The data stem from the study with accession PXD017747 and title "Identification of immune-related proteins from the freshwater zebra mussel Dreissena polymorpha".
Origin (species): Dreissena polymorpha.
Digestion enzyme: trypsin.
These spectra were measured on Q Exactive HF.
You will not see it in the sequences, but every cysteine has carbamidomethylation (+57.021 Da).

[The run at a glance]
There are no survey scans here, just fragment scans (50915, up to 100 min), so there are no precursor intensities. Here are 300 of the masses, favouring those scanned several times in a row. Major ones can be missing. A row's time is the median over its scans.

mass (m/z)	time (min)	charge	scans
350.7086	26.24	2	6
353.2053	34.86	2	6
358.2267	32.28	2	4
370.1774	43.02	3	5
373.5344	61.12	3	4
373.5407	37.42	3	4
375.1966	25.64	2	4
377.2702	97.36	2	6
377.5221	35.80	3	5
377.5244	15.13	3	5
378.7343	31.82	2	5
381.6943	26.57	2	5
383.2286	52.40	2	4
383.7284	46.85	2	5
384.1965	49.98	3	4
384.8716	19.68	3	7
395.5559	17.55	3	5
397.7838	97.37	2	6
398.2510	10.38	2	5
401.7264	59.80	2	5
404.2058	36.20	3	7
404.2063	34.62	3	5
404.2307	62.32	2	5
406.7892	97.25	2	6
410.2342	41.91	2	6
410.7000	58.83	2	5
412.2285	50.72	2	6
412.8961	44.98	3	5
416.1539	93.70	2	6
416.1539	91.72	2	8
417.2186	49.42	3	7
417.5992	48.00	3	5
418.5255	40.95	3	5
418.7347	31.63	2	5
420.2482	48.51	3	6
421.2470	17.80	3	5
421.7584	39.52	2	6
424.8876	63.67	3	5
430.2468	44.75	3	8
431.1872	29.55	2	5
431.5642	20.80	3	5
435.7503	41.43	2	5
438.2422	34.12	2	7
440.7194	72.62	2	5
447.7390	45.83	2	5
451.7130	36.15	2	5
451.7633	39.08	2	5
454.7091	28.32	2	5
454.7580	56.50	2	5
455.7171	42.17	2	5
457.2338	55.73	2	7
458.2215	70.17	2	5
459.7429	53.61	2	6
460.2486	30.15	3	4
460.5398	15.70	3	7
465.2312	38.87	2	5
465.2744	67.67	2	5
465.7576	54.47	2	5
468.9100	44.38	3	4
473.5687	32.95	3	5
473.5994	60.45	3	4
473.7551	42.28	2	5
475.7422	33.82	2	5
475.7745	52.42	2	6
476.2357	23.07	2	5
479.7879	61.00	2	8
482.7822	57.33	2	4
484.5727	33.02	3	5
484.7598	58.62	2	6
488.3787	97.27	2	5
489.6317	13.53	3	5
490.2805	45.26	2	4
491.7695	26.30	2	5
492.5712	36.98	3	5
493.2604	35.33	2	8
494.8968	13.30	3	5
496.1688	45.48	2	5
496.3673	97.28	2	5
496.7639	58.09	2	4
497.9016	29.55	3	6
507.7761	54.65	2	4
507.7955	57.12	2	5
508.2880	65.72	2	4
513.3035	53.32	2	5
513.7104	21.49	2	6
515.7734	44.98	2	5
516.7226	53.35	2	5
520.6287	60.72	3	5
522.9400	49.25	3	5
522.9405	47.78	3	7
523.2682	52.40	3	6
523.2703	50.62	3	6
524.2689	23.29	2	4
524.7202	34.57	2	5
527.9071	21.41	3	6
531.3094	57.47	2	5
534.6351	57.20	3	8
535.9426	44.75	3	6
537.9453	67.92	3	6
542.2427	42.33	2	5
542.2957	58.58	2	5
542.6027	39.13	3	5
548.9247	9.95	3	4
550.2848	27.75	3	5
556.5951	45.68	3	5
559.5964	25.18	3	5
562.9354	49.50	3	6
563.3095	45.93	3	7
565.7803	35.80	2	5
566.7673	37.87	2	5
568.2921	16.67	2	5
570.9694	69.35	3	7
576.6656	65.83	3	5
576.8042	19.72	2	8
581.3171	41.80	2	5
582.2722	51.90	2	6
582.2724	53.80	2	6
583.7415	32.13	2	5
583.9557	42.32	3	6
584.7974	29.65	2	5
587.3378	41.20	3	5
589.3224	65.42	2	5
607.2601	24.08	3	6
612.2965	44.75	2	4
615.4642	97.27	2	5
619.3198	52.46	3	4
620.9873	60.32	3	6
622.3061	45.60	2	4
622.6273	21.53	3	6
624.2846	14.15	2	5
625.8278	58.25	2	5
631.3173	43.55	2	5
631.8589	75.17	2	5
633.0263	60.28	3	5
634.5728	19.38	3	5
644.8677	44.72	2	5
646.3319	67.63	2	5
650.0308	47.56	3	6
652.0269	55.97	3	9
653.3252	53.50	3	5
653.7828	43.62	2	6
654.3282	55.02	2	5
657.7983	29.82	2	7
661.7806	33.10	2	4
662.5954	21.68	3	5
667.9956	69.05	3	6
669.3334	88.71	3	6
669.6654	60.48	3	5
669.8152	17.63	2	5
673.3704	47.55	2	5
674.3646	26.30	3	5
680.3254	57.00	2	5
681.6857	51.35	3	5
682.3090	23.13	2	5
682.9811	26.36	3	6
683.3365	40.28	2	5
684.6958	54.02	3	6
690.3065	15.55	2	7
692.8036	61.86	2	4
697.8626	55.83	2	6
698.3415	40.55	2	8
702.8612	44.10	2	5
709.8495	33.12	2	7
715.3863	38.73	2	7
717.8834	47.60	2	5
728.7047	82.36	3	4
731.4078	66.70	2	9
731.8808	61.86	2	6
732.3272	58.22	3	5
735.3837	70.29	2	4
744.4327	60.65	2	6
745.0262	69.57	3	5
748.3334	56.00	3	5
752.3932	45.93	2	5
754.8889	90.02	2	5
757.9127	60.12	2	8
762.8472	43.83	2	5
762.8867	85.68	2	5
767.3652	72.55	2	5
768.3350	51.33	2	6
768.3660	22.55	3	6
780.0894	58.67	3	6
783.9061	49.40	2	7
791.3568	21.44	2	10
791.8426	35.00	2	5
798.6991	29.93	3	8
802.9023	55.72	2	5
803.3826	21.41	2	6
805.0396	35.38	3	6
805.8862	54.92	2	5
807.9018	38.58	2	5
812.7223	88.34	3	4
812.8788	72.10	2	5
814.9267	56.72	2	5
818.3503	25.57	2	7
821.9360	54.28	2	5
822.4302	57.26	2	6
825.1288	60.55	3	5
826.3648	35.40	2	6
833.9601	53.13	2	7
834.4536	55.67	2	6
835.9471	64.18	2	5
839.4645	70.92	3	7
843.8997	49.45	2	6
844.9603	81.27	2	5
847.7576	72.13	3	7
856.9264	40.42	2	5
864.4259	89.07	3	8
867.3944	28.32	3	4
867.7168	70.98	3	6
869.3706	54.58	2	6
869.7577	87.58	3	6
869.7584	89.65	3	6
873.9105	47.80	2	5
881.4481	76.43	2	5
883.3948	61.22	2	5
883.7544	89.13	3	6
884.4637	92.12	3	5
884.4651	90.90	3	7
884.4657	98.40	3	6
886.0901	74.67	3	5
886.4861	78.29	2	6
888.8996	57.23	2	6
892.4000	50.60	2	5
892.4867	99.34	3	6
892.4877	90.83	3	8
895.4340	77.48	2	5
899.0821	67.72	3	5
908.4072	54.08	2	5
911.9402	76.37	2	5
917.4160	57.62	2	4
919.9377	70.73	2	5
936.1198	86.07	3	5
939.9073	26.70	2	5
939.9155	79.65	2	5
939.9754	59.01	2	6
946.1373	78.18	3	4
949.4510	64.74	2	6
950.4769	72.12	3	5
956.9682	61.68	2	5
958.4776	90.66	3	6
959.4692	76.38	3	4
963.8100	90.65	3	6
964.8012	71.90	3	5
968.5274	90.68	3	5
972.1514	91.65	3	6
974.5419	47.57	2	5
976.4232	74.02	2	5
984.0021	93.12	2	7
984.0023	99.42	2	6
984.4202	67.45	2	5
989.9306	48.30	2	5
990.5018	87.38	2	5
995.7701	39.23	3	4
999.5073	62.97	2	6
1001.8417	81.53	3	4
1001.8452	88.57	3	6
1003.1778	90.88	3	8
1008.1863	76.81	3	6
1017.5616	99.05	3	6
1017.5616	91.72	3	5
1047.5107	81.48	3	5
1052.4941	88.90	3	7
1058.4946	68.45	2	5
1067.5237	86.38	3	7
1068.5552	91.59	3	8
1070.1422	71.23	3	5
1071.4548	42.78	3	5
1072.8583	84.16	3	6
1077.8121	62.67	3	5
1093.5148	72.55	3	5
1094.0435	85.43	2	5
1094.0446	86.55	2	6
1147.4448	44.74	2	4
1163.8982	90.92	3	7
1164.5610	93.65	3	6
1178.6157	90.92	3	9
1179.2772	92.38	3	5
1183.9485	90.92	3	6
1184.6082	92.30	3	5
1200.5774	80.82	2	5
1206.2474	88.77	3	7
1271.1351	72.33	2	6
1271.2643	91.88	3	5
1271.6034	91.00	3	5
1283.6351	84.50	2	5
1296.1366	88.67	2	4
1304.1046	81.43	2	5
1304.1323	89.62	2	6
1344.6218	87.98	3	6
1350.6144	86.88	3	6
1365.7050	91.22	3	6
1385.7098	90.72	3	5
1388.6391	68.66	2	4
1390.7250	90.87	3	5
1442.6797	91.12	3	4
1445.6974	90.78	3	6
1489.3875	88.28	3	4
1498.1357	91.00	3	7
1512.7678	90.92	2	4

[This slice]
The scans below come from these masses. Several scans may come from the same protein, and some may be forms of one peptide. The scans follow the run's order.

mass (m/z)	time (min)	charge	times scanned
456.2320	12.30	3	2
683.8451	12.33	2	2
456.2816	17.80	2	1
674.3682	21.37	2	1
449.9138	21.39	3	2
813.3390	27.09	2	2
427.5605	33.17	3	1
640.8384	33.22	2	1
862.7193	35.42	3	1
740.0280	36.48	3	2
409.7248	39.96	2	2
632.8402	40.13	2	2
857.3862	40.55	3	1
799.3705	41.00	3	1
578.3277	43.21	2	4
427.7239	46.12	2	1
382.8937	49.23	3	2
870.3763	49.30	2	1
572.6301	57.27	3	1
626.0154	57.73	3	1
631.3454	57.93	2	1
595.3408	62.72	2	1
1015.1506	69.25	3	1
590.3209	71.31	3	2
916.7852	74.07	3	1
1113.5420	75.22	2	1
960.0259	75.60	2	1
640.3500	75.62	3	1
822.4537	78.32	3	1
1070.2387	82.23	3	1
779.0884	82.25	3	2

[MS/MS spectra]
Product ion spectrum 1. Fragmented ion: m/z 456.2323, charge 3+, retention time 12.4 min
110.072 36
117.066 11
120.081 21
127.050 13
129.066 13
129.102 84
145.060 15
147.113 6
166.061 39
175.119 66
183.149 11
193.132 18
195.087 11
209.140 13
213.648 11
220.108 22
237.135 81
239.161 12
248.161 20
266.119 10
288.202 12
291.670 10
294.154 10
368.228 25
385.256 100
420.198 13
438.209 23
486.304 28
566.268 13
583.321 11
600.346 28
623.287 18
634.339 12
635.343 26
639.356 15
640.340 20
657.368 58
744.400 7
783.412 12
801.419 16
Fragment ions: 110.072 [imm(H)], 117.066 [int GS-CO], 127.050 [int GS-H2O], 145.060 [int GS], 175.119 [y_1], 193.132 [y_3++], 195.087 [int HG], 209.140 [a_2], 237.135 [b_2], 288.202 [y_2], 291.670 [y_5-H2O++], 294.154 [b_3], 368.228 [y_3-NH3], 385.256 [y_3], 420.198 [b_5-H2O], 438.209 [b_5], 486.304 [y_4], 566.268 [b_6], 583.321 [y_5-NH3], 600.346 [y_5], 623.287 [b_7], 639.356 [y_6-H2O], 640.340 [y_6-NH3], 657.368 [y_6], 744.400 [y_7], 783.412 [y_8-H2O], 801.419 [y_8]
Best candidate: VHGSGQGSGNTPIR (confidence 0.99)
From: Uncharacterized protein (DPMN_131114, A0A9D4H414)

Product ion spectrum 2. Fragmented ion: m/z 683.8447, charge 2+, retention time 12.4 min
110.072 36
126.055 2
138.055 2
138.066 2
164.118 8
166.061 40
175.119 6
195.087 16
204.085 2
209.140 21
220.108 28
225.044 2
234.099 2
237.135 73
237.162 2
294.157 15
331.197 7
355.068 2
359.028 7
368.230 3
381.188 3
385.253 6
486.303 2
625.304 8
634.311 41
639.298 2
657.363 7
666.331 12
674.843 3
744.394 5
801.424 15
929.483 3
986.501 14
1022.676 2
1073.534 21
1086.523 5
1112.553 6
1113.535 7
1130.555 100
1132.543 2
The same neutral mass as scan 1, in a different charge state and at about the same time. The peaks in common include that scan's b_2, b_3, y_1, y_3, y_4, y_6, y_7 and y_8.
Fragment ions: 110.072 [imm(H)], 175.119 [y_1], 195.087 [int HG], 209.140 [a_2], 237.135 [b_2], 294.157 [b_3], 368.230 [y_3-NH3], 381.188 [b_4], 385.253 [y_3], 486.303 [y_4], 625.304 [y_13-H2O++], 634.311 [y_13++], 657.363 [y_6], 674.843 [parent-H2O++], 744.394 [y_7], 801.424 [y_8], 929.483 [y_9], 986.501 [y_10], 1073.534 [y_11], 1112.553 [y_12-H2O], 1113.535 [y_12-NH3], 1130.555 [y_12]
Best candidate: VHGSGQGSGNTPIR (confidence 0.99)
From: Uncharacterized protein (DPMN_131114, A0A9D4H414)

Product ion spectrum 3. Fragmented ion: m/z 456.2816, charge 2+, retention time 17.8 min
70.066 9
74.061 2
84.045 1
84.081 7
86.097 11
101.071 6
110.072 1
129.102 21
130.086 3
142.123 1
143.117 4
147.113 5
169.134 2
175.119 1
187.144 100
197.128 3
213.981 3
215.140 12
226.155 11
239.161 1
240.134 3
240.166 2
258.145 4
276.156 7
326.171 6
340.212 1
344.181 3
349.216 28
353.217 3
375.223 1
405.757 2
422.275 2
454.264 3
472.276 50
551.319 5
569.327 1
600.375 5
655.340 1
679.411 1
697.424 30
Fragment ions: 70.066 [imm(P)], 74.061 [a_1], 84.045 [imm(E-H2O)], 84.081 [imm(K-NH3)], 86.097 [imm(L/I)], 129.102 [y_1-H2O], 130.086 [y_1-NH3], 147.113 [y_1], 187.144 [a_2], 197.128 [b_2-H2O], 215.140 [b_2], 226.155 [int PK], 258.145 [y_2-H2O], 276.156 [y_2], 326.171 [int PVE], 340.212 [y_6-H2O++], 349.216 [y_6++], 375.223 [y_3], 405.757 [y_7++], 422.275 [b_4-H2O], 454.264 [y_4-H2O], 472.276 [y_4], 551.319 [int PKPVE], 600.375 [y_5], 679.411 [y_6-H2O], 697.424 [y_6]
Best candidate: TLPKPVEK (confidence 0.99)
From: NTR domain-containing protein (DPMN_186243, A0A9D4I807)

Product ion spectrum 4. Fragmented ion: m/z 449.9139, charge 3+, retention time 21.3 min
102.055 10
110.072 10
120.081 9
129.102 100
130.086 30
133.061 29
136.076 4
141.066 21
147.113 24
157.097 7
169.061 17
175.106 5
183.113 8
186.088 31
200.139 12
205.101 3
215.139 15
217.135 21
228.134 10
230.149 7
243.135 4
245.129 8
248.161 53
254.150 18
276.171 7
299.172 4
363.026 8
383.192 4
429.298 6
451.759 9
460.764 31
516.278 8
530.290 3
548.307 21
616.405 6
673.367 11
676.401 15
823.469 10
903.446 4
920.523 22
Fragment ions: 102.055 [imm(E)], 120.081 [imm(F)], 129.102 [y_1-H2O], 130.086 [y_1-NH3], 147.113 [y_1], 169.061 [b_2-NH3], 186.088 [b_2], 200.139 [int NL-CO], 215.139 [int LE-CO], 217.135 [int PF-CO], 228.134 [int NL], 230.149 [y_2-H2O], 243.135 [int LE], 245.129 [int PF], 248.161 [y_2], 276.171 [int FK], 299.172 [b_3], 451.759 [y_8-H2O++], 460.764 [y_8++], 516.278 [y_9-H2O++], 530.290 [y_5-H2O], 548.307 [y_5], 673.367 [int PFKGKD], 676.401 [y_6], 823.469 [y_7], 920.523 [y_8]
Best candidate: ANLEPFKGKDTK (confidence 0.99)
From: KY-like immunoglobulin-like domain-containing protein (DPMN_098605, A0A9D4LCH7)

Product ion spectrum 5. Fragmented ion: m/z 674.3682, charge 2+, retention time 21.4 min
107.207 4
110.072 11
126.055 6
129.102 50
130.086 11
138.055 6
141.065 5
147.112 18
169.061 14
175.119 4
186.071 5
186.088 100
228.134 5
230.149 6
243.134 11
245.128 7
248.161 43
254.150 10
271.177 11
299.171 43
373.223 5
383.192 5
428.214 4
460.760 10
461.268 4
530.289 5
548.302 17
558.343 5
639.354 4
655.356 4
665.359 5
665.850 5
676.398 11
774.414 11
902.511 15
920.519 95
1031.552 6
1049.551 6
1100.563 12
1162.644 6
Same neutral mass as scan 4, at another charge and at about the same time. Recurring here: scan 4's b_2, b_3, y_1, y_2, y_5, y_6, y_8 and y_8++.
Fragment ions: 129.102 [y_1-H2O], 130.086 [y_1-NH3], 147.112 [y_1], 169.061 [b_2-NH3], 186.088 [b_2], 228.134 [int NL], 230.149 [y_2-H2O], 243.134 [int LE], 245.128 [int PF], 248.161 [y_2], 271.177 [a_3], 299.171 [b_3], 373.223 [int PFK], 428.214 [b_4], 460.760 [y_8++], 530.289 [y_5-H2O], 548.302 [y_5], 665.359 [parent-H2O++], 665.850 [parent-NH3++], 676.398 [y_6], 902.511 [y_8-H2O], 920.519 [y_8], 1031.552 [y_9-H2O], 1049.551 [y_9], 1100.563 [b_10], 1162.644 [y_10]
Best candidate: ANLEPFKGKDTK (confidence 0.99)
From: KY-like immunoglobulin-like domain-containing protein (DPMN_098605, A0A9D4LCH7)

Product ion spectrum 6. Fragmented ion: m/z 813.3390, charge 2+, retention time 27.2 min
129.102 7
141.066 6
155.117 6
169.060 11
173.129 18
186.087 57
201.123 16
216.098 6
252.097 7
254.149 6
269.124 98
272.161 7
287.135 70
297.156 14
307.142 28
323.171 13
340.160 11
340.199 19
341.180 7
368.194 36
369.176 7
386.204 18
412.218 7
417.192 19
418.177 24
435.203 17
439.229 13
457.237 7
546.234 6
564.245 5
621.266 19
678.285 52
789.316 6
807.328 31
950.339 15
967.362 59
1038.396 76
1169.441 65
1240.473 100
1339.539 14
Fragment ions: 129.102 [y_1-H2O], 169.060 [b_2-NH3], 173.129 [int TV-CO], 186.087 [b_2], 201.123 [int TV], 216.098 [int NT], 254.149 [int TVA-H2O], 269.124 [b_3-H2O], 272.161 [int TVA], 287.135 [b_3], 307.142 [y_2], 368.194 [b_4-H2O], 369.176 [b_4-NH3], 386.204 [b_4], 417.192 [y_3-H2O], 418.177 [y_3-NH3], 435.203 [y_3], 439.229 [b_5-H2O], 457.237 [b_5], 546.234 [y_4-H2O], 564.245 [y_4], 621.266 [y_5], 678.285 [y_6], 789.316 [y_7-H2O], 807.328 [y_7], 950.339 [y_8-NH3], 967.362 [y_8], 1038.396 [y_9], 1169.441 [y_10], 1240.473 [y_11], 1339.539 [y_12]
Best candidate: ANTVAMACEGGEQCK (confidence 0.99)
From: NTR domain-containing protein (DPMN_186243, A0A9D4I807)

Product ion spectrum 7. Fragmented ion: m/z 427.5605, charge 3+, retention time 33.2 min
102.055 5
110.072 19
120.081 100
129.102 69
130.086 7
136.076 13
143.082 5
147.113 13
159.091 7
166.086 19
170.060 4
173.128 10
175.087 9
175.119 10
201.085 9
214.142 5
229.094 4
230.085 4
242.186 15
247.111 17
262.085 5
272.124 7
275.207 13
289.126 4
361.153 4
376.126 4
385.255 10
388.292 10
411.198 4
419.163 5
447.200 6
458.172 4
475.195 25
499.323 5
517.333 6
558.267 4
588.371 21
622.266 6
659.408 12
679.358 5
Fragment ions: 102.055 [imm(E)], 120.081 [imm(F)], 129.102 [y_1-H2O], 130.086 [y_1-NH3], 143.082 [int AA], 147.113 [y_1], 201.085 [int AE], 229.094 [int NN], 242.186 [int LK], 247.111 [b_2], 262.085 [int M(+15.99)N], 272.124 [int AAE], 275.207 [y_2], 361.153 [b_3], 376.126 [int M(+15.99)NN], 388.292 [y_3], 411.198 [b_4-CH4SO], 447.200 [a_4], 458.172 [b_4-NH3], 475.195 [b_4], 499.323 [y_4-H2O], 517.333 [y_4], 558.267 [b_5-CH4SO], 588.371 [y_5], 622.266 [b_5], 659.408 [y_6]
Best candidate: VM(+15.99)NNFAAELKK (confidence 0.99)
From: NTR domain-containing protein (DPMN_186243, A0A9D4I807)

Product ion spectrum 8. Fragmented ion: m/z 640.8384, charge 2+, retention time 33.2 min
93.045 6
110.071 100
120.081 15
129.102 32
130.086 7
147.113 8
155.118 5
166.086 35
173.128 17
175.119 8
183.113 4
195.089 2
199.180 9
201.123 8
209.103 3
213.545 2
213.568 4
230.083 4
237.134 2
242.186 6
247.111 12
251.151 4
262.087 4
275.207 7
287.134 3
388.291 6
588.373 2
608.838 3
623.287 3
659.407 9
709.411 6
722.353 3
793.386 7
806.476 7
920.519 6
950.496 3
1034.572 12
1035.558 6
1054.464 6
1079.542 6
The same neutral mass as scan 7, in a different charge state and at about the same time. The peaks in common include that scan's b_2, y_1, y_2, y_3, y_5 and y_6.
Fragment ions: 120.081 [imm(F)], 129.102 [y_1-H2O], 130.086 [y_1-NH3], 147.113 [y_1], 183.113 [b_2-CH4SO], 247.111 [b_2], 275.207 [y_2], 388.291 [y_3], 588.373 [y_5], 608.838 [parent-CH4SO++], 659.407 [y_6], 806.476 [y_7], 920.519 [y_8], 1034.572 [y_9]
Best candidate: VM(+15.99)NNFAAELKK (confidence 0.99)
From: NTR domain-containing protein (DPMN_186243, A0A9D4I807)

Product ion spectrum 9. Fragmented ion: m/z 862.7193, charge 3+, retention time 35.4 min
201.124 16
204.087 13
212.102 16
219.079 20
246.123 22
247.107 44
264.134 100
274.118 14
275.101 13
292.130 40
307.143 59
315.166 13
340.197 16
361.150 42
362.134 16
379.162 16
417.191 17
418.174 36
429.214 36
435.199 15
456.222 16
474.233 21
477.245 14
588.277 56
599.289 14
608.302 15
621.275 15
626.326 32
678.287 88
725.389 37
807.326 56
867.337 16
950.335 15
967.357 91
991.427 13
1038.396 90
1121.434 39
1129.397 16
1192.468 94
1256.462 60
Against scan 6, the neutral mass is about 960.47 Da heavier. Recurring here: scan 6's y_2, y_3, y_5, y_6, y_7, y_8 and y_9.
Fragment ions: 201.124 [int SI], 212.102 [int NP], 219.079 [int AM(+15.99)], 264.134 [a_2], 274.118 [b_2-H2O], 275.101 [b_2-NH3], 292.130 [b_2], 307.143 [y_2], 315.166 [int SIN], 340.197 [int PNK], 361.150 [b_3-H2O], 362.134 [b_3-NH3], 379.162 [b_3], 417.191 [y_3-H2O], 418.174 [y_3-NH3], 435.199 [y_3], 474.233 [b_4-H2O], 588.277 [b_5-H2O], 621.275 [y_5], 626.326 [int PNKANT], 678.287 [y_6], 807.326 [y_7], 950.335 [y_8-NH3], 967.357 [y_8], 1038.396 [y_9], 1121.434 [y_10-CH4SO], 1192.468 [y_11-CH4SO], 1256.462 [y_11]
Best candidate: QYSINPNKANTVAM(+15.99)ACEGGEQCK (confidence 0.90)
From: NTR domain-containing protein (DPMN_186243, A0A9D4I807)

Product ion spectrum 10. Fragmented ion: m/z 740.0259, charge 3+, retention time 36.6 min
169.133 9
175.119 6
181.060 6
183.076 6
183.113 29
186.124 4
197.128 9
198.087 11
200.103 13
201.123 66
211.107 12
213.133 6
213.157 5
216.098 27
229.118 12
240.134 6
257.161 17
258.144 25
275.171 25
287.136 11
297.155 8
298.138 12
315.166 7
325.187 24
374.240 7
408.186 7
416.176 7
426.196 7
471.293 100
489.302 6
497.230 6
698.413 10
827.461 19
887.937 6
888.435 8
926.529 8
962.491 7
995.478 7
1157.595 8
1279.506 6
Fragment ions: 169.133 [int PV-CO], 197.128 [int PV], 198.087 [int SQ-H2O], 200.103 [int QA], 201.123 [a_2], 211.107 [b_2-H2O], 216.098 [int SQ], 229.118 [b_2], 257.161 [y_2-H2O], 258.144 [y_2-NH3], 275.171 [y_2], 287.136 [int SQA], 297.155 [int VSQ-H2O], 298.138 [b_3-H2O], 315.166 [int VSQ], 325.187 [int NIP], 374.240 [y_3], 416.176 [int SQAE], 426.196 [b_4-H2O], 471.293 [y_4], 497.230 [b_5-H2O], 698.413 [y_6], 827.461 [y_7], 887.937 [y_16++], 888.435 [y_16++ isotope], 926.529 [y_8], 995.478 [y_18++], 1157.595 [y_10]
Best candidate: EVSQAESSDKCAVENIPVQK (confidence 0.40)

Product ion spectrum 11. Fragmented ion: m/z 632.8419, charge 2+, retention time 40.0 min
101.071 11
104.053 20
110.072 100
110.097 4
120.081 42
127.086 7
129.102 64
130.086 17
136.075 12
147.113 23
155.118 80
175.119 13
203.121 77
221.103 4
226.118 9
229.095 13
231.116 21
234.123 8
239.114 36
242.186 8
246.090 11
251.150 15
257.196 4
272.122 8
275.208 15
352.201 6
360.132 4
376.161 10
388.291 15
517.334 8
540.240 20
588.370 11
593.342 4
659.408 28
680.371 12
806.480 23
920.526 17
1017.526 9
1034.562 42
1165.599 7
Against scan 7, the neutral mass is about 15.99 Da lighter. Shared peaks include that scan's y_1, y_2, y_3, y_4, y_5 and y_6. Shifted by that mass: that scan's b_2 to 231.116.
Fragment ions: 104.053 [imm(M)], 120.081 [imm(F)], 129.102 [y_1-H2O], 130.086 [y_1-NH3], 147.113 [y_1], 203.121 [a_2], 229.095 [int NN], 231.116 [b_2], 242.186 [int LK], 246.090 [int MN], 257.196 [y_2-H2O], 272.122 [int AAE], 275.208 [y_2], 360.132 [int MNN], 376.161 [int NNF], 388.291 [y_3], 517.334 [y_4], 588.370 [y_5], 659.408 [y_6], 806.480 [y_7], 920.526 [y_8], 1034.562 [y_9], 1165.599 [y_10]
Best candidate: VMNNFAAELKK (confidence 0.99)
From: NTR domain-containing protein (DPMN_186243, A0A9D4I807)

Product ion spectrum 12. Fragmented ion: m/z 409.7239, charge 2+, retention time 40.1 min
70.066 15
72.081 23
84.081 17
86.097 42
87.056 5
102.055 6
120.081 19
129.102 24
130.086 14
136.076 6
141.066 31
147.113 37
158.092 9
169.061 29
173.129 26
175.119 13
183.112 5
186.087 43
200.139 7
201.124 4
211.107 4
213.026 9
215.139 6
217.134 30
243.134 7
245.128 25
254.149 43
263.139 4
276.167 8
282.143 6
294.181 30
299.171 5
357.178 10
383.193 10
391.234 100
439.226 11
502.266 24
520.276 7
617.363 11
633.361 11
Relative to scan 4, the neutral mass is about 529.29 Da lighter. Shared peaks include scan 4's b_2, b_3 and y_1. Shifted by that mass: that scan's y_7 to 294.181 (y_2 here), y_8 to 391.234 (y_3 here).
Fragment ions: 70.066 [imm(P)], 84.081 [imm(K-NH3)], 86.097 [imm(L/I)], 87.056 [imm(N)], 102.055 [imm(E)], 120.081 [imm(F)], 129.102 [y_1-H2O], 130.086 [y_1-NH3], 147.113 [y_1], 158.092 [a_2], 169.061 [b_2-NH3], 186.087 [b_2], 215.139 [int LE-CO], 217.134 [int PF-CO], 243.134 [int LE], 245.128 [int PF], 282.143 [b_3-NH3], 294.181 [y_2], 299.171 [b_3], 357.178 [int NLE], 391.234 [y_3], 502.266 [y_4-H2O], 520.276 [y_4], 633.361 [y_5]
Best candidate: ANLEPFK (confidence 0.99)
From: KY-like immunoglobulin-like domain-containing protein (DPMN_098605, A0A9D4LCH7)

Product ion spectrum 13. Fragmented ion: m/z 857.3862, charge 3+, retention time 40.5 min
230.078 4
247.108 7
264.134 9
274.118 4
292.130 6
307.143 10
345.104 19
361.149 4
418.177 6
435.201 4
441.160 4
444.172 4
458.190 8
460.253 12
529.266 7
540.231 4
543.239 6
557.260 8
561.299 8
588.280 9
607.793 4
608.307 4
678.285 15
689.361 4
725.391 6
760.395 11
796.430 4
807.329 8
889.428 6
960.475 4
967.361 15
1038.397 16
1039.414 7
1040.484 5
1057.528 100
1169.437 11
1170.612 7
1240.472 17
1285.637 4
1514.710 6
Relative to scan 9, this peptide measures about 16.00 Da lighter. Shared peaks include scan 9's b_2, y_2, y_3, y_6, y_7, y_8 and y_9. Shifted by that mass: that scan's y_11 to 1240.472.
Fragment ions: 264.134 [a_2], 274.118 [b_2-H2O], 292.130 [b_2], 307.143 [y_2], 361.149 [b_3-H2O], 418.177 [y_3-NH3], 435.201 [y_3], 588.280 [b_5-H2O], 607.793 [b_11-NH3++], 678.285 [y_6], 807.329 [y_7], 967.361 [y_8], 1038.397 [y_9], 1169.437 [y_10], 1240.472 [y_11]
Best candidate: QYSINPNKANTVAMACEGGEQCK (confidence 0.90)
From: NTR domain-containing protein (DPMN_186243, A0A9D4I807)

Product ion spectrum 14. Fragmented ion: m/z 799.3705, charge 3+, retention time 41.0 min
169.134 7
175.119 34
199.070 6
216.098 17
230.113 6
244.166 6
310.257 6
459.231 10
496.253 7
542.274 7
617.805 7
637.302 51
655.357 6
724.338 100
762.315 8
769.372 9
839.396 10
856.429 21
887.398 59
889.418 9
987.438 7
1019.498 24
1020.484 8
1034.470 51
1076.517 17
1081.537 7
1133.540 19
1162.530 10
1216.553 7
Fragment ions: 175.119 [y_1], 199.070 [b_2-NH3], 216.098 [b_2], 230.113 [int TQ], 459.231 [b_4], 617.805 [b_12++], 637.302 [y_6], 655.357 [b_6], 724.338 [y_7], 839.396 [b_8-NH3], 856.429 [b_8], 887.398 [y_8], 1019.498 [b_9], 1034.470 [y_9], 1076.517 [b_10], 1133.540 [b_11], 1162.530 [y_10], 1216.553 [b_12-H2O]
Best candidate: SQSRPVNSYGGTQFYSGGANYR (confidence 0.99)
From: Uncharacterized protein (DPMN_001314, A0A9D4MH27)

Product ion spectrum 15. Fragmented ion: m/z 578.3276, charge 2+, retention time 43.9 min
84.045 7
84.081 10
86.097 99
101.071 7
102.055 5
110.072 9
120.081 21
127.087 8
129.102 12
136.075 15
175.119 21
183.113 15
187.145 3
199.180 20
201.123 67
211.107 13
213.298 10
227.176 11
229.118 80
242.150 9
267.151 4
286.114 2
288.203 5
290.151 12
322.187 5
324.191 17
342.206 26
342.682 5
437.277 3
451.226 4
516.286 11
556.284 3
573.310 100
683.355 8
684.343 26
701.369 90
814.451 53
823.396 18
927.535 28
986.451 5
Fragment ions: 84.045 [imm(E-H2O)], 86.097 [imm(L/I)], 101.071 [imm(Q)], 102.055 [a_1], 175.119 [y_1], 199.180 [int LL-CO], 201.123 [a_2], 211.107 [b_2-H2O], 227.176 [int LL], 229.118 [b_2], 242.150 [int LQ], 286.114 [int GGGN], 288.203 [y_2], 324.191 [b_3-H2O], 342.206 [b_3], 437.277 [b_4-H2O], 516.286 [y_5], 556.284 [y_6-NH3], 573.310 [y_6], 684.343 [y_7-NH3], 701.369 [y_7], 814.451 [y_8], 927.535 [y_9]
Best candidate: EVLLQGGGNIR (confidence 0.99)
From: NTR domain-containing protein (DPMN_186243, A0A9D4I807)

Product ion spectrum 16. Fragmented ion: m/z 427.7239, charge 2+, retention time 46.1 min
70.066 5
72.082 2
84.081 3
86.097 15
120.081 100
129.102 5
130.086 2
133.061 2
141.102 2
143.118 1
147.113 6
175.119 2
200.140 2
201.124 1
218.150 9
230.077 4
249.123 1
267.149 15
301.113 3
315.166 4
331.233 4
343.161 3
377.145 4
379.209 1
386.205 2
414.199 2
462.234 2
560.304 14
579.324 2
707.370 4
Fragment ions: 84.081 [imm(K-NH3)], 86.097 [imm(L/I)], 120.081 [imm(F)], 129.102 [y_1-H2O], 130.086 [y_1-NH3], 147.113 [y_1], 200.140 [y_2-H2O], 201.124 [y_2-NH3], 218.150 [y_2], 230.077 [int GGD], 267.149 [a_2], 331.233 [y_3], 343.161 [int GGDI], 377.145 [int FGGD], 560.304 [y_6], 707.370 [y_7]
Best candidate: FFGGDIAK (confidence 0.99)
From: Glucosamine-6-phosphate isomerase (DPMN_115620, A0A9D4QTI7)

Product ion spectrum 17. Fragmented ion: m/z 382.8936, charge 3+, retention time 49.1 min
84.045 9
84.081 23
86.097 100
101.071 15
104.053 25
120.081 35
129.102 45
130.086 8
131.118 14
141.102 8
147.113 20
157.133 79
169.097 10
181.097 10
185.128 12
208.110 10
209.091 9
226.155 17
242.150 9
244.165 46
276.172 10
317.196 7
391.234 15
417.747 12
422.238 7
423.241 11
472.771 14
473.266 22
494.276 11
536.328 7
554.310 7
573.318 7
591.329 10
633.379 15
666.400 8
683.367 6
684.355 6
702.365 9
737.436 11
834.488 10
Fragment ions: 84.045 [imm(Q-NH3)], 84.081 [imm(K-NH3)], 86.097 [imm(L/I)], 101.071 [imm(Q)], 120.081 [imm(F)], 129.102 [y_1-H2O], 130.086 [y_1-NH3], 141.102 [int PA-CO], 147.113 [y_1], 157.133 [a_2], 169.097 [int PA], 185.128 [b_2], 226.155 [y_2-H2O], 242.150 [int LQ], 244.165 [y_2], 276.172 [int FK], 391.234 [y_3], 417.747 [y_7++], 423.241 [int FKF], 473.266 [y_8-NH3++], 494.276 [int AFKF], 591.329 [int PAFKF], 666.400 [y_5], 737.436 [y_6], 834.488 [y_7]
Best candidate: ALQPAFKFPK (confidence 0.99)
From: KY-like immunoglobulin-like domain-containing protein (DPMN_098605, A0A9D4LCH7)

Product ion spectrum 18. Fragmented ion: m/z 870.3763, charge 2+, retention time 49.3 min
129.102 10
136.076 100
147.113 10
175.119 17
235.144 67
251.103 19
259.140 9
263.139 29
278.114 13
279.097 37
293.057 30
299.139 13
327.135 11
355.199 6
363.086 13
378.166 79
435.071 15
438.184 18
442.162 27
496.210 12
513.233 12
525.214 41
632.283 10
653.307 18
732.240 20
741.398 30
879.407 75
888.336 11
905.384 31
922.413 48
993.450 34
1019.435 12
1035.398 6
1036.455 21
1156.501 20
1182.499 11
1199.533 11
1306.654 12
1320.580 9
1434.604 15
Fragment ions: -
Best candidate: no reliable match

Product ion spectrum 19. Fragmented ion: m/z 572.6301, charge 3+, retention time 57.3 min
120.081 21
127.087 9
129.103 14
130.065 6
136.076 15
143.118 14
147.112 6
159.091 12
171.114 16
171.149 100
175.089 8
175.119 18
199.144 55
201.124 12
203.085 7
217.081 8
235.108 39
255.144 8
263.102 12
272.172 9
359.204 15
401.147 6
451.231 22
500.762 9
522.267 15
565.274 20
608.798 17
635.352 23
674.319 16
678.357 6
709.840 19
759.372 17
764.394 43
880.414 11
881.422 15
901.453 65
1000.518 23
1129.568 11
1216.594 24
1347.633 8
Fragment ions: 136.076 [imm(Y)], 143.118 [int VA-CO], 171.114 [int VA], 171.149 [a_2], 175.089 [int AM-CO], 175.119 [y_1], 199.144 [b_2], 203.085 [int AM], 217.081 [int SE], 255.144 [y_2-NH3], 272.172 [y_2], 359.204 [y_3], 451.231 [y_7++], 500.762 [y_8++], 522.267 [y_4], 608.798 [y_10++], 635.352 [y_5], 674.319 [y_11++], 709.840 [y_12++], 759.372 [y_13++], 764.394 [y_6], 901.453 [y_7], 1000.518 [y_8], 1129.568 [y_9], 1216.594 [y_10], 1347.633 [y_11]
Best candidate: VVVAMSEVHELYSPR (confidence 0.99)
From: Uncharacterized protein (DPMN_115292, A0A9D4KM63)

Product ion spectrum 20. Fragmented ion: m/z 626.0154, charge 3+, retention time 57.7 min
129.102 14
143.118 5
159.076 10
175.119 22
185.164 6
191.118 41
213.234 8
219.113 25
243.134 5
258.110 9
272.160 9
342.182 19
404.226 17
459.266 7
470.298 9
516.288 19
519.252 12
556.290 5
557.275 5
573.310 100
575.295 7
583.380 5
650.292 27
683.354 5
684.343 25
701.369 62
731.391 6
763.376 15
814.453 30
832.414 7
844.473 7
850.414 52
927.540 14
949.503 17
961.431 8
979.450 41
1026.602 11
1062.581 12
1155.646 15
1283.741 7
Compared with scan 15, this peptide measures about 720.38 Da heavier. The peaks in common include scan 15's y_1, y_5, y_6, y_7, y_8 and y_9. Moved by the same mass: scan 15's b_2 to 949.503 (b_9 here), b_3 to 1062.581 (b_10 here).
Fragment ions: 159.076 [int AS], 175.119 [y_1], 191.118 [a_2], 219.113 [b_2], 459.266 [y_4], 470.298 [int KEVL], 516.288 [y_5], 573.310 [y_6], 684.343 [y_7-NH3], 701.369 [y_7], 814.453 [y_8], 832.414 [b_8-H2O], 927.540 [y_9], 949.503 [b_9], 1026.602 [y_10], 1062.581 [b_10], 1155.646 [y_11], 1283.741 [y_12]
Best candidate: FASSTVKEVLLQGGGNIR (confidence 0.99)
From: NTR domain-containing protein (DPMN_186243, A0A9D4I807)

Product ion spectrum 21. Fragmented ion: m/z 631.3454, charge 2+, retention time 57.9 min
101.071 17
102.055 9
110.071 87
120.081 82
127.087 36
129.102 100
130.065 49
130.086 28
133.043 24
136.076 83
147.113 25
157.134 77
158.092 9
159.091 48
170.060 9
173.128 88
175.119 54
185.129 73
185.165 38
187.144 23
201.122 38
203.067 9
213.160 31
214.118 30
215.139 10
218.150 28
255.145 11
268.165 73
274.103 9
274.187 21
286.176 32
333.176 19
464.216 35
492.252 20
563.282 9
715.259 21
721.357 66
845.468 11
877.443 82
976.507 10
Fragment ions: 129.102 [y_1-H2O], 130.086 [y_1-NH3], 147.113 [y_1], 157.134 [a_2], 185.129 [b_2], 201.122 [y_2-NH3], 214.118 [int GVG], 218.150 [y_2], 268.165 [b_3-H2O], 286.176 [b_3], 333.176 [y_3], 464.216 [y_4], 563.282 [y_5], 721.357 [y_7], 877.443 [y_9], 976.507 [y_10]
Best candidate: ALTVGVGTVMDAK (confidence 0.99)
From: Glucosamine-6-phosphate isomerase (DPMN_115620, A0A9D4QTI7)

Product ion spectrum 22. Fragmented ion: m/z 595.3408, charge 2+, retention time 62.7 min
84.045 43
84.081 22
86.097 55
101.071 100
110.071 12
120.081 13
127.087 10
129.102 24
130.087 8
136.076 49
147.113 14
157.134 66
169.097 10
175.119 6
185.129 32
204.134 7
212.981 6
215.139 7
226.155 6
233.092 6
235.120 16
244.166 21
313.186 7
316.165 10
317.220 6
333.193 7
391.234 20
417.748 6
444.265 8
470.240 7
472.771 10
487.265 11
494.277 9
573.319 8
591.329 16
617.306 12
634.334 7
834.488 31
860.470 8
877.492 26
Relative to scan 17, this peptide measures about 43.01 Da heavier. Shared peaks include that scan's b_2, y_1, y_2 and y_3. Shifted by that mass: that scan's y_7 to 877.492.
Fragment ions: 84.045 [imm(Q-NH3)], 84.081 [imm(K-NH3)], 86.097 [imm(L/I)], 101.071 [imm(Q)], 120.081 [imm(F)], 129.102 [y_1-H2O], 130.087 [y_1-NH3], 147.113 [y_1], 157.134 [a_2], 185.129 [b_2], 226.155 [y_2-H2O], 244.166 [y_2], 313.186 [b_3], 316.165 [int PAF], 391.234 [y_3], 487.265 [int PAFK(+43.01)], 634.334 [int PAFK(+43.01)F], 860.470 [y_7-NH3], 877.492 [y_7]
Best candidate: ALQPAFK(+43.01)FPK (confidence 0.85)
From: KY-like immunoglobulin-like domain-containing protein (DPMN_098605, A0A9D4LCH7)

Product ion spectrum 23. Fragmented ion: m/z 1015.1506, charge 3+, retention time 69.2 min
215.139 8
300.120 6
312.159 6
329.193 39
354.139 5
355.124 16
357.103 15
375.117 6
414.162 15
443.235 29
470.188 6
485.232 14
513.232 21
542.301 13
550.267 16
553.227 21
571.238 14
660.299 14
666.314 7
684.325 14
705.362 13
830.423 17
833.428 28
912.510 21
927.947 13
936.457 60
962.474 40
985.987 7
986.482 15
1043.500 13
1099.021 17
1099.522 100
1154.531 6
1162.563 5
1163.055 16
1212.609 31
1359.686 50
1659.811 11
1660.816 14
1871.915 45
Fragment ions: 215.139 [b_2], 300.120 [int PDS], 312.159 [b_3-H2O], 329.193 [y_3], 375.117 [int DDGS], 414.162 [int PDSN], 443.235 [y_4], 485.232 [int IQQD], 513.232 [int PDSNV], 542.301 [y_5], 550.267 [y_9++], 571.238 [b_6-H2O], 660.299 [int PDSNVF], 684.325 [b_7-H2O], 705.362 [y_6], 830.423 [y_14++], 833.428 [y_7], 927.947 [y_16-NH3++], 936.457 [y_16++], 962.474 [y_8], 985.987 [y_17++], 986.482 [y_17++ isotope], 1043.500 [y_18++], 1099.021 [y_19-NH3++], 1099.522 [y_9], 1154.531 [b_11-H2O], 1162.563 [y_20-H2O++], 1163.055 [y_20-NH3++], 1212.609 [y_10], 1359.686 [y_11], 1659.811 [y_14], 1660.816 [y_14 isotope], 1871.915 [y_16]
Best candidate: TLDDGSIQQDVPDSNVFIHEQYVNPGR (confidence 0.99)
From: C3/C5 convertase (DPMN_153623, A0A9D4J8F0)

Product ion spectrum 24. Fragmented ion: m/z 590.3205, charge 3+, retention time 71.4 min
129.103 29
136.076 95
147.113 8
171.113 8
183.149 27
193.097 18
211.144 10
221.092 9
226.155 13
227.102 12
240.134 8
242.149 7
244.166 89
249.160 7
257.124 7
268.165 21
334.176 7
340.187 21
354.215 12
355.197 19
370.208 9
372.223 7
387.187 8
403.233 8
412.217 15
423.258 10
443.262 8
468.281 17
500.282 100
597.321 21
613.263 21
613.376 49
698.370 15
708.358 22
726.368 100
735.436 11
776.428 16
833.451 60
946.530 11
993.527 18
Fragment ions: 129.103 [y_1-H2O], 136.076 [imm(Y)], 147.113 [y_1], 171.113 [int LG], 183.149 [int LP-CO], 193.097 [int GY-CO], 211.144 [int LP], 221.092 [int GY], 226.155 [y_2-H2O], 227.102 [int PE], 242.149 [int LGA], 244.166 [y_2], 257.124 [int GAQ], 268.165 [int PLG], 334.176 [int LGY], 340.187 [int PEL], 354.215 [y_3-H2O], 355.197 [y_3-NH3], 370.208 [int LGAQ], 372.223 [y_3], 387.187 [b_3], 412.217 [b_7++], 443.262 [y_4], 468.281 [int KPEL], 500.282 [y_5], 613.376 [y_6], 698.370 [a_6], 708.358 [b_6-H2O], 726.368 [b_6], 776.428 [y_7], 833.451 [y_8], 946.530 [y_9], 993.527 [b_9]
Best candidate: (+42.01)-SEKPELPLGYLGAQPK (confidence 0.98)
From: KY-like immunoglobulin-like domain-containing protein (DPMN_098605, A0A9D4LCH7)

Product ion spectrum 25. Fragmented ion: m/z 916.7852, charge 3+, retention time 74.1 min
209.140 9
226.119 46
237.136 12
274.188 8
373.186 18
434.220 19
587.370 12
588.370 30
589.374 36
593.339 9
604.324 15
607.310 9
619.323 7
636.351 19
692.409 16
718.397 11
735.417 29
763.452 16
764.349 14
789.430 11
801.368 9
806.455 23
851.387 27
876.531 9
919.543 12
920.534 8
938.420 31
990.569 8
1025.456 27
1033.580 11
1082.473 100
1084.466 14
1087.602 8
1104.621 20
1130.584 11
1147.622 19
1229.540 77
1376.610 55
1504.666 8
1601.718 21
Fragment ions: 209.140 [a_2], 226.119 [int PQ], 237.136 [b_2], 274.188 [y_2], 373.186 [int PQF], 434.220 [y_3], 604.324 [y_5], 619.323 [b_5-NH3], 636.351 [b_5], 718.397 [b_6-NH3], 735.417 [b_6], 764.349 [y_6], 789.430 [b_7-NH3], 801.368 [y_14++], 806.455 [b_7], 851.387 [y_7], 919.543 [b_8], 938.420 [y_8], 1025.456 [y_9], 1033.580 [b_9], 1082.473 [y_10], 1130.584 [b_10-NH3], 1147.622 [b_10], 1229.540 [y_11], 1376.610 [y_12], 1504.666 [y_13], 1601.718 [y_14]
Best candidate: HVDK(+43.01)LVALNNPQFFGSSSCGLCVR (confidence 0.90)
From: Uncharacterized protein (DPMN_131114, A0A9D4H414)

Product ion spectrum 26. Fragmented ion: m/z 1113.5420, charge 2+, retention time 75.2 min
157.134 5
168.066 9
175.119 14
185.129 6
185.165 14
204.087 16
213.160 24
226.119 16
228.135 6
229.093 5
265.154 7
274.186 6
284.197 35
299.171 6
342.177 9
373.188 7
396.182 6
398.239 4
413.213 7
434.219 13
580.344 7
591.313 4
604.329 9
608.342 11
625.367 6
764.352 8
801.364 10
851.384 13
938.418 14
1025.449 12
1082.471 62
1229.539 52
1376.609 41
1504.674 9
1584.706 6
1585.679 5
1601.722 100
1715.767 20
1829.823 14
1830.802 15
Against scan 25, the neutral mass is about 522.26 Da lighter. Shared peaks include that scan's y_8, y_9, y_10, y_11, y_12, y_13, y_14 and y_14++. Moved by the same mass: scan 25's b_7 to 284.197 (b_3 here), b_10 to 625.367 (b_6 here).
Fragment ions: 157.134 [int AL-CO], 175.119 [y_1], 185.129 [int AL], 185.165 [a_2], 213.160 [b_2], 226.119 [int PQ], 228.135 [int LN], 229.093 [int NN], 274.186 [y_2], 284.197 [b_3], 299.171 [int ALN], 342.177 [int LNN], 373.188 [int PQF], 398.239 [int VALN], 413.213 [int ALNN], 434.219 [y_3], 604.329 [y_5], 608.342 [b_6-NH3], 625.367 [b_6], 764.352 [y_6], 801.364 [y_14++], 851.384 [y_7], 938.418 [y_8], 1025.449 [y_9], 1082.471 [y_10], 1229.539 [y_11], 1376.609 [y_12], 1504.674 [y_13], 1584.706 [y_14-NH3], 1601.722 [y_14], 1715.767 [y_15]
Best candidate: LVALNNPQFFGSSSCGLCVR (confidence 0.99)
From: Uncharacterized protein (DPMN_131114, A0A9D4H414)

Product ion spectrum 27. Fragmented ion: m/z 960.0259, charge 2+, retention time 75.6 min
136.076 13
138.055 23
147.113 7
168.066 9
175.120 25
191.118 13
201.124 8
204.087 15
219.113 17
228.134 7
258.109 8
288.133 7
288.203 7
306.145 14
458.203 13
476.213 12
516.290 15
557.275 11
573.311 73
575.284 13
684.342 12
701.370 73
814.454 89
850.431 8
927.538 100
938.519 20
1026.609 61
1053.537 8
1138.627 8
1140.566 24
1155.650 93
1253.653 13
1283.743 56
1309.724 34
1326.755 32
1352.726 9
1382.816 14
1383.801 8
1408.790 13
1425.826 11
Relative to scan 20, the neutral mass is about 43.01 Da heavier. Recurring here: that scan's y_1, y_5, y_6, y_7, y_8, y_9, y_10 and y_11. Shifted by that mass: scan 20's y_12 to 1326.755.
Fragment ions: 175.120 [y_1], 191.118 [a_2], 201.124 [int TV], 219.113 [b_2], 228.134 [int NI], 288.133 [b_3-H2O], 288.203 [y_2], 306.145 [b_3], 476.213 [b_5-H2O], 516.290 [y_5], 573.311 [y_6], 575.284 [b_6-H2O], 684.342 [y_7-NH3], 701.370 [y_7], 814.454 [y_8], 927.538 [y_9], 1026.609 [y_10], 1138.627 [y_11-NH3], 1155.650 [y_11], 1309.724 [y_12-NH3], 1326.755 [y_12], 1408.790 [y_13-NH3], 1425.826 [y_13]
Best candidate: FASSTVK(+43.01)EVLLQGGGNIR (confidence 0.90)
From: NTR domain-containing protein (DPMN_186243, A0A9D4I807)

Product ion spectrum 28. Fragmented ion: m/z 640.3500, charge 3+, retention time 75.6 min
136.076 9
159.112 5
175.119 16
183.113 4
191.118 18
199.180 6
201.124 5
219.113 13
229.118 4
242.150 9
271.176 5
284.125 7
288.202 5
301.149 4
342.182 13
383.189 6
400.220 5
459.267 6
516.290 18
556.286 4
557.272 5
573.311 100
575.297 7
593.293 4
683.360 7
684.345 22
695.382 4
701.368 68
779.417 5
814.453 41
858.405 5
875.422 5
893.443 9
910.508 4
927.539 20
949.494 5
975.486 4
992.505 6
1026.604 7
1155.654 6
The same neutral mass as scan 27, in a different charge state and at about the same time. The peaks in common include scan 27's y_2, y_5, y_6, y_7, y_8, y_9, y_10 and y_11.
Fragment ions: 175.119 [y_1], 183.113 [int TV-H2O], 191.118 [a_2], 201.124 [int TV], 219.113 [b_2], 229.118 [int EV], 242.150 [int LQ], 271.176 [y_2-NH3], 288.202 [y_2], 301.149 [int K(+43.01)E], 400.220 [int VK(+43.01)E], 459.267 [y_4], 516.290 [y_5], 556.286 [y_6-NH3], 573.311 [y_6], 593.293 [b_6], 684.345 [y_7-NH3], 701.368 [y_7], 814.453 [y_8], 875.422 [b_8-H2O], 893.443 [b_8], 910.508 [y_9-NH3], 927.539 [y_9], 975.486 [b_9-NH3], 992.505 [b_9], 1026.604 [y_10], 1155.654 [y_11]
Best candidate: FASSTVK(+43.01)EVLLQGGGNIR (confidence 0.90)
From: NTR domain-containing protein (DPMN_186243, A0A9D4I807)

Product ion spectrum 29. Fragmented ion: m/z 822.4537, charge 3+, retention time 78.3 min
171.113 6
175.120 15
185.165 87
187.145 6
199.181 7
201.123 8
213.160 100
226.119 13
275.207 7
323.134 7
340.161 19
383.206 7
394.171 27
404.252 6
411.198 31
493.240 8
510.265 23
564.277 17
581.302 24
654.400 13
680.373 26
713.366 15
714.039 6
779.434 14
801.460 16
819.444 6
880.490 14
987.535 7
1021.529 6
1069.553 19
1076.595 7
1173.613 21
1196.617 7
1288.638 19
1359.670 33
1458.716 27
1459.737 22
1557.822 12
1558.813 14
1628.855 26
Fragment ions: 171.113 [int AV], 185.165 [a_2], 213.160 [b_2], 226.119 [int PGA], 275.207 [y_2], 340.161 [int PGAN], 404.252 [y_3], 411.198 [int PGANA], 510.265 [int PGANAV], 654.400 [y_5], 801.460 [y_6], 987.535 [y_7], 1021.529 [b_20-H2O++], 1069.553 [y_20++], 1173.613 [y_9], 1288.638 [y_10], 1359.670 [y_11], 1458.716 [y_12], 1557.822 [y_13], 1558.813 [y_13 isotope], 1628.855 [y_14]
Best candidate: VIIPGANAVAVVADGEWFHLEKK at M+2 (confidence 0.98)
From: KY-like immunoglobulin-like domain-containing protein (DPMN_098605, A0A9D4LCH7)

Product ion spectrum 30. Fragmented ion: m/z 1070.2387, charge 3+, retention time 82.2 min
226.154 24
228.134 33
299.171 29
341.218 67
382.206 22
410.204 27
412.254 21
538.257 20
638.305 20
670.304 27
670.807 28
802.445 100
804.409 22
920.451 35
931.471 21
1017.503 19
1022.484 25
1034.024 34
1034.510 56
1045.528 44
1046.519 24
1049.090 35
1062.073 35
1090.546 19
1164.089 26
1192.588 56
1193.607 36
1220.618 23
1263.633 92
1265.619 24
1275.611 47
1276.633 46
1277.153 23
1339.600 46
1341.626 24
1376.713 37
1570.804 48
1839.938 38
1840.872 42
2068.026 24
Fragment ions: 228.134 [int VQ], 299.171 [int VQA], 341.218 [b_3], 412.254 [b_4], 802.445 [y_8], 920.451 [y_18++], 931.471 [y_9], 1034.024 [y_21++], 1045.528 [y_10], 1090.546 [y_22++], 1164.089 [y_23++], 1192.588 [y_11], 1220.618 [y_24++], 1263.633 [y_12], 1376.713 [y_13], 1570.804 [y_15]
Best candidate: IVQAGGIQLFLGGIGPDGHIAFNEPGSSLVSR at M+2 (confidence 0.90)
From: Glucosamine-6-phosphate isomerase (DPMN_115620, A0A9D4QTI7)

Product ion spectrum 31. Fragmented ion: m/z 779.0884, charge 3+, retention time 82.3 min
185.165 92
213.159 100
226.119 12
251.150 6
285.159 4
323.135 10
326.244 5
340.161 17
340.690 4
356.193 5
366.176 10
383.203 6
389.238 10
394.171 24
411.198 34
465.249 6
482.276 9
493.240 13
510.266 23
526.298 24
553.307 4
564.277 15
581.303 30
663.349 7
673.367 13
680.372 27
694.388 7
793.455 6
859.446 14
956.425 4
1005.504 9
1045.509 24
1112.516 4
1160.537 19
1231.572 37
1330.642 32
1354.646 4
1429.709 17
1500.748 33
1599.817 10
Fragment ions: 185.165 [a_2], 213.159 [b_2], 226.119 [int PGA], 251.150 [int HL], 326.244 [b_3], 340.161 [int PGAN], 356.193 [int ANAV], 389.238 [y_3], 411.198 [int PGANA], 510.266 [int PGANAV], 526.298 [y_4], 673.367 [y_5], 859.446 [y_6], 1005.504 [y_19++], 1045.509 [y_8], 1160.537 [y_9], 1231.572 [y_10], 1330.642 [y_11], 1429.709 [y_12], 1500.748 [y_13], 1599.817 [y_14]
Best candidate: VIIPGANAVAVVADGEWFHLEK (confidence 0.99)
From: KY-like immunoglobulin-like domain-containing protein (DPMN_098605, A0A9D4LCH7)

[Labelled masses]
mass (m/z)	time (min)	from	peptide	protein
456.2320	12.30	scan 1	VHGSGQGSGNTPIR	Uncharacterized protein (A0A9D4H414)
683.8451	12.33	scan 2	VHGSGQGSGNTPIR	Uncharacterized protein (A0A9D4H414)
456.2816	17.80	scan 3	TLPKPVEK	NTR domain-containing protein (A0A9D4I807)
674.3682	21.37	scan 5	ANLEPFKGKDTK	KY-like immunoglobulin-like domain-containing protein (A0A9D4LCH7)
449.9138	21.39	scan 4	ANLEPFKGKDTK	KY-like immunoglobulin-like domain-containing protein (A0A9D4LCH7)
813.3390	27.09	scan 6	ANTVAMACEGGEQCK	NTR domain-containing protein (A0A9D4I807)
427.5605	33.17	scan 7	VM(+15.99)NNFAAELKK	NTR domain-containing protein (A0A9D4I807)
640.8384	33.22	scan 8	VM(+15.99)NNFAAELKK	NTR domain-containing protein (A0A9D4I807)
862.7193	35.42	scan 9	QYSINPNKANTVAM(+15.99)ACEGGEQCK	NTR domain-containing protein (A0A9D4I807)
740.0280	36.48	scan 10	EVSQAESSDKCAVENIPVQK (only a guess)	-
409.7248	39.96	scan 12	ANLEPFK	KY-like immunoglobulin-like domain-containing protein (A0A9D4LCH7)
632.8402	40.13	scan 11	VMNNFAAELKK	NTR domain-containing protein (A0A9D4I807)
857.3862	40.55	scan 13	QYSINPNKANTVAMACEGGEQCK	NTR domain-containing protein (A0A9D4I807)
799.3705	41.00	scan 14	SQSRPVNSYGGTQFYSGGANYR	Uncharacterized protein (A0A9D4MH27)
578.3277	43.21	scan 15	EVLLQGGGNIR	NTR domain-containing protein (A0A9D4I807)
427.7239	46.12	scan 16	FFGGDIAK	Glucosamine-6-phosphate isomerase (A0A9D4QTI7)
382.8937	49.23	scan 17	ALQPAFKFPK	KY-like immunoglobulin-like domain-containing protein (A0A9D4LCH7)
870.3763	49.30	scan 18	no label	-
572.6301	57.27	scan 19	VVVAMSEVHELYSPR	Uncharacterized protein (A0A9D4KM63)
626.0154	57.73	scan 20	FASSTVKEVLLQGGGNIR	NTR domain-containing protein (A0A9D4I807)
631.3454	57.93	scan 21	ALTVGVGTVMDAK	Glucosamine-6-phosphate isomerase (A0A9D4QTI7)
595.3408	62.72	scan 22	ALQPAFK(+43.01)FPK	KY-like immunoglobulin-like domain-containing protein (A0A9D4LCH7)
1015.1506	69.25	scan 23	TLDDGSIQQDVPDSNVFIHEQYVNPGR	C3/C5 convertase (A0A9D4J8F0)
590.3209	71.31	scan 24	(+42.01)-SEKPELPLGYLGAQPK	KY-like immunoglobulin-like domain-containing protein (A0A9D4LCH7)
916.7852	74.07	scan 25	HVDK(+43.01)LVALNNPQFFGSSSCGLCVR	Uncharacterized protein (A0A9D4H414)
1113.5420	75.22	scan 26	LVALNNPQFFGSSSCGLCVR	Uncharacterized protein (A0A9D4H414)
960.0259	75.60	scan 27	FASSTVK(+43.01)EVLLQGGGNIR	NTR domain-containing protein (A0A9D4I807)
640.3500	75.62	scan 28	FASSTVK(+43.01)EVLLQGGGNIR	NTR domain-containing protein (A0A9D4I807)
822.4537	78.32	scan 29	VIIPGANAVAVVADGEWFHLEKK at M+2	KY-like immunoglobulin-like domain-containing protein (A0A9D4LCH7)
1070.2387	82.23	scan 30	IVQAGGIQLFLGGIGPDGHIAFNEPGSSLVSR at M+2	Glucosamine-6-phosphate isomerase (A0A9D4QTI7)
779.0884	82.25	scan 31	VIIPGANAVAVVADGEWFHLEK	KY-like immunoglobulin-like domain-containing protein (A0A9D4LCH7)

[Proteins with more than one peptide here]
- Scans 1, 2, 25 and 26: 3 peptides of Uncharacterized protein (DPMN_131114, A0A9D4H414). These scans cover residues 61-98 of its 248 residues.
- Scans 3, 6, 7, 8, 9, 11, 13, 15, 20, 27 and 28: 6 peptides of NTR domain-containing protein (DPMN_186243, A0A9D4I807). These scans cover residues 91-113, 145-152, 184-201 and 257-267 of its 273 residues.
- Scans 4, 5, 12, 17, 22, 24, 29 and 31: 6 peptides of KY-like immunoglobulin-like domain-containing protein (DPMN_098605, A0A9D4LCH7). These scans cover residues 2-17, 119-128, 158-180 and 188-199 of its 221 residues.
- Scans 16, 21 and 30: 3 peptides of Glucosamine-6-phosphate isomerase (DPMN_115620, A0A9D4QTI7). These scans cover residues 125-156, 173-180 and 185-197 of its 270 residues.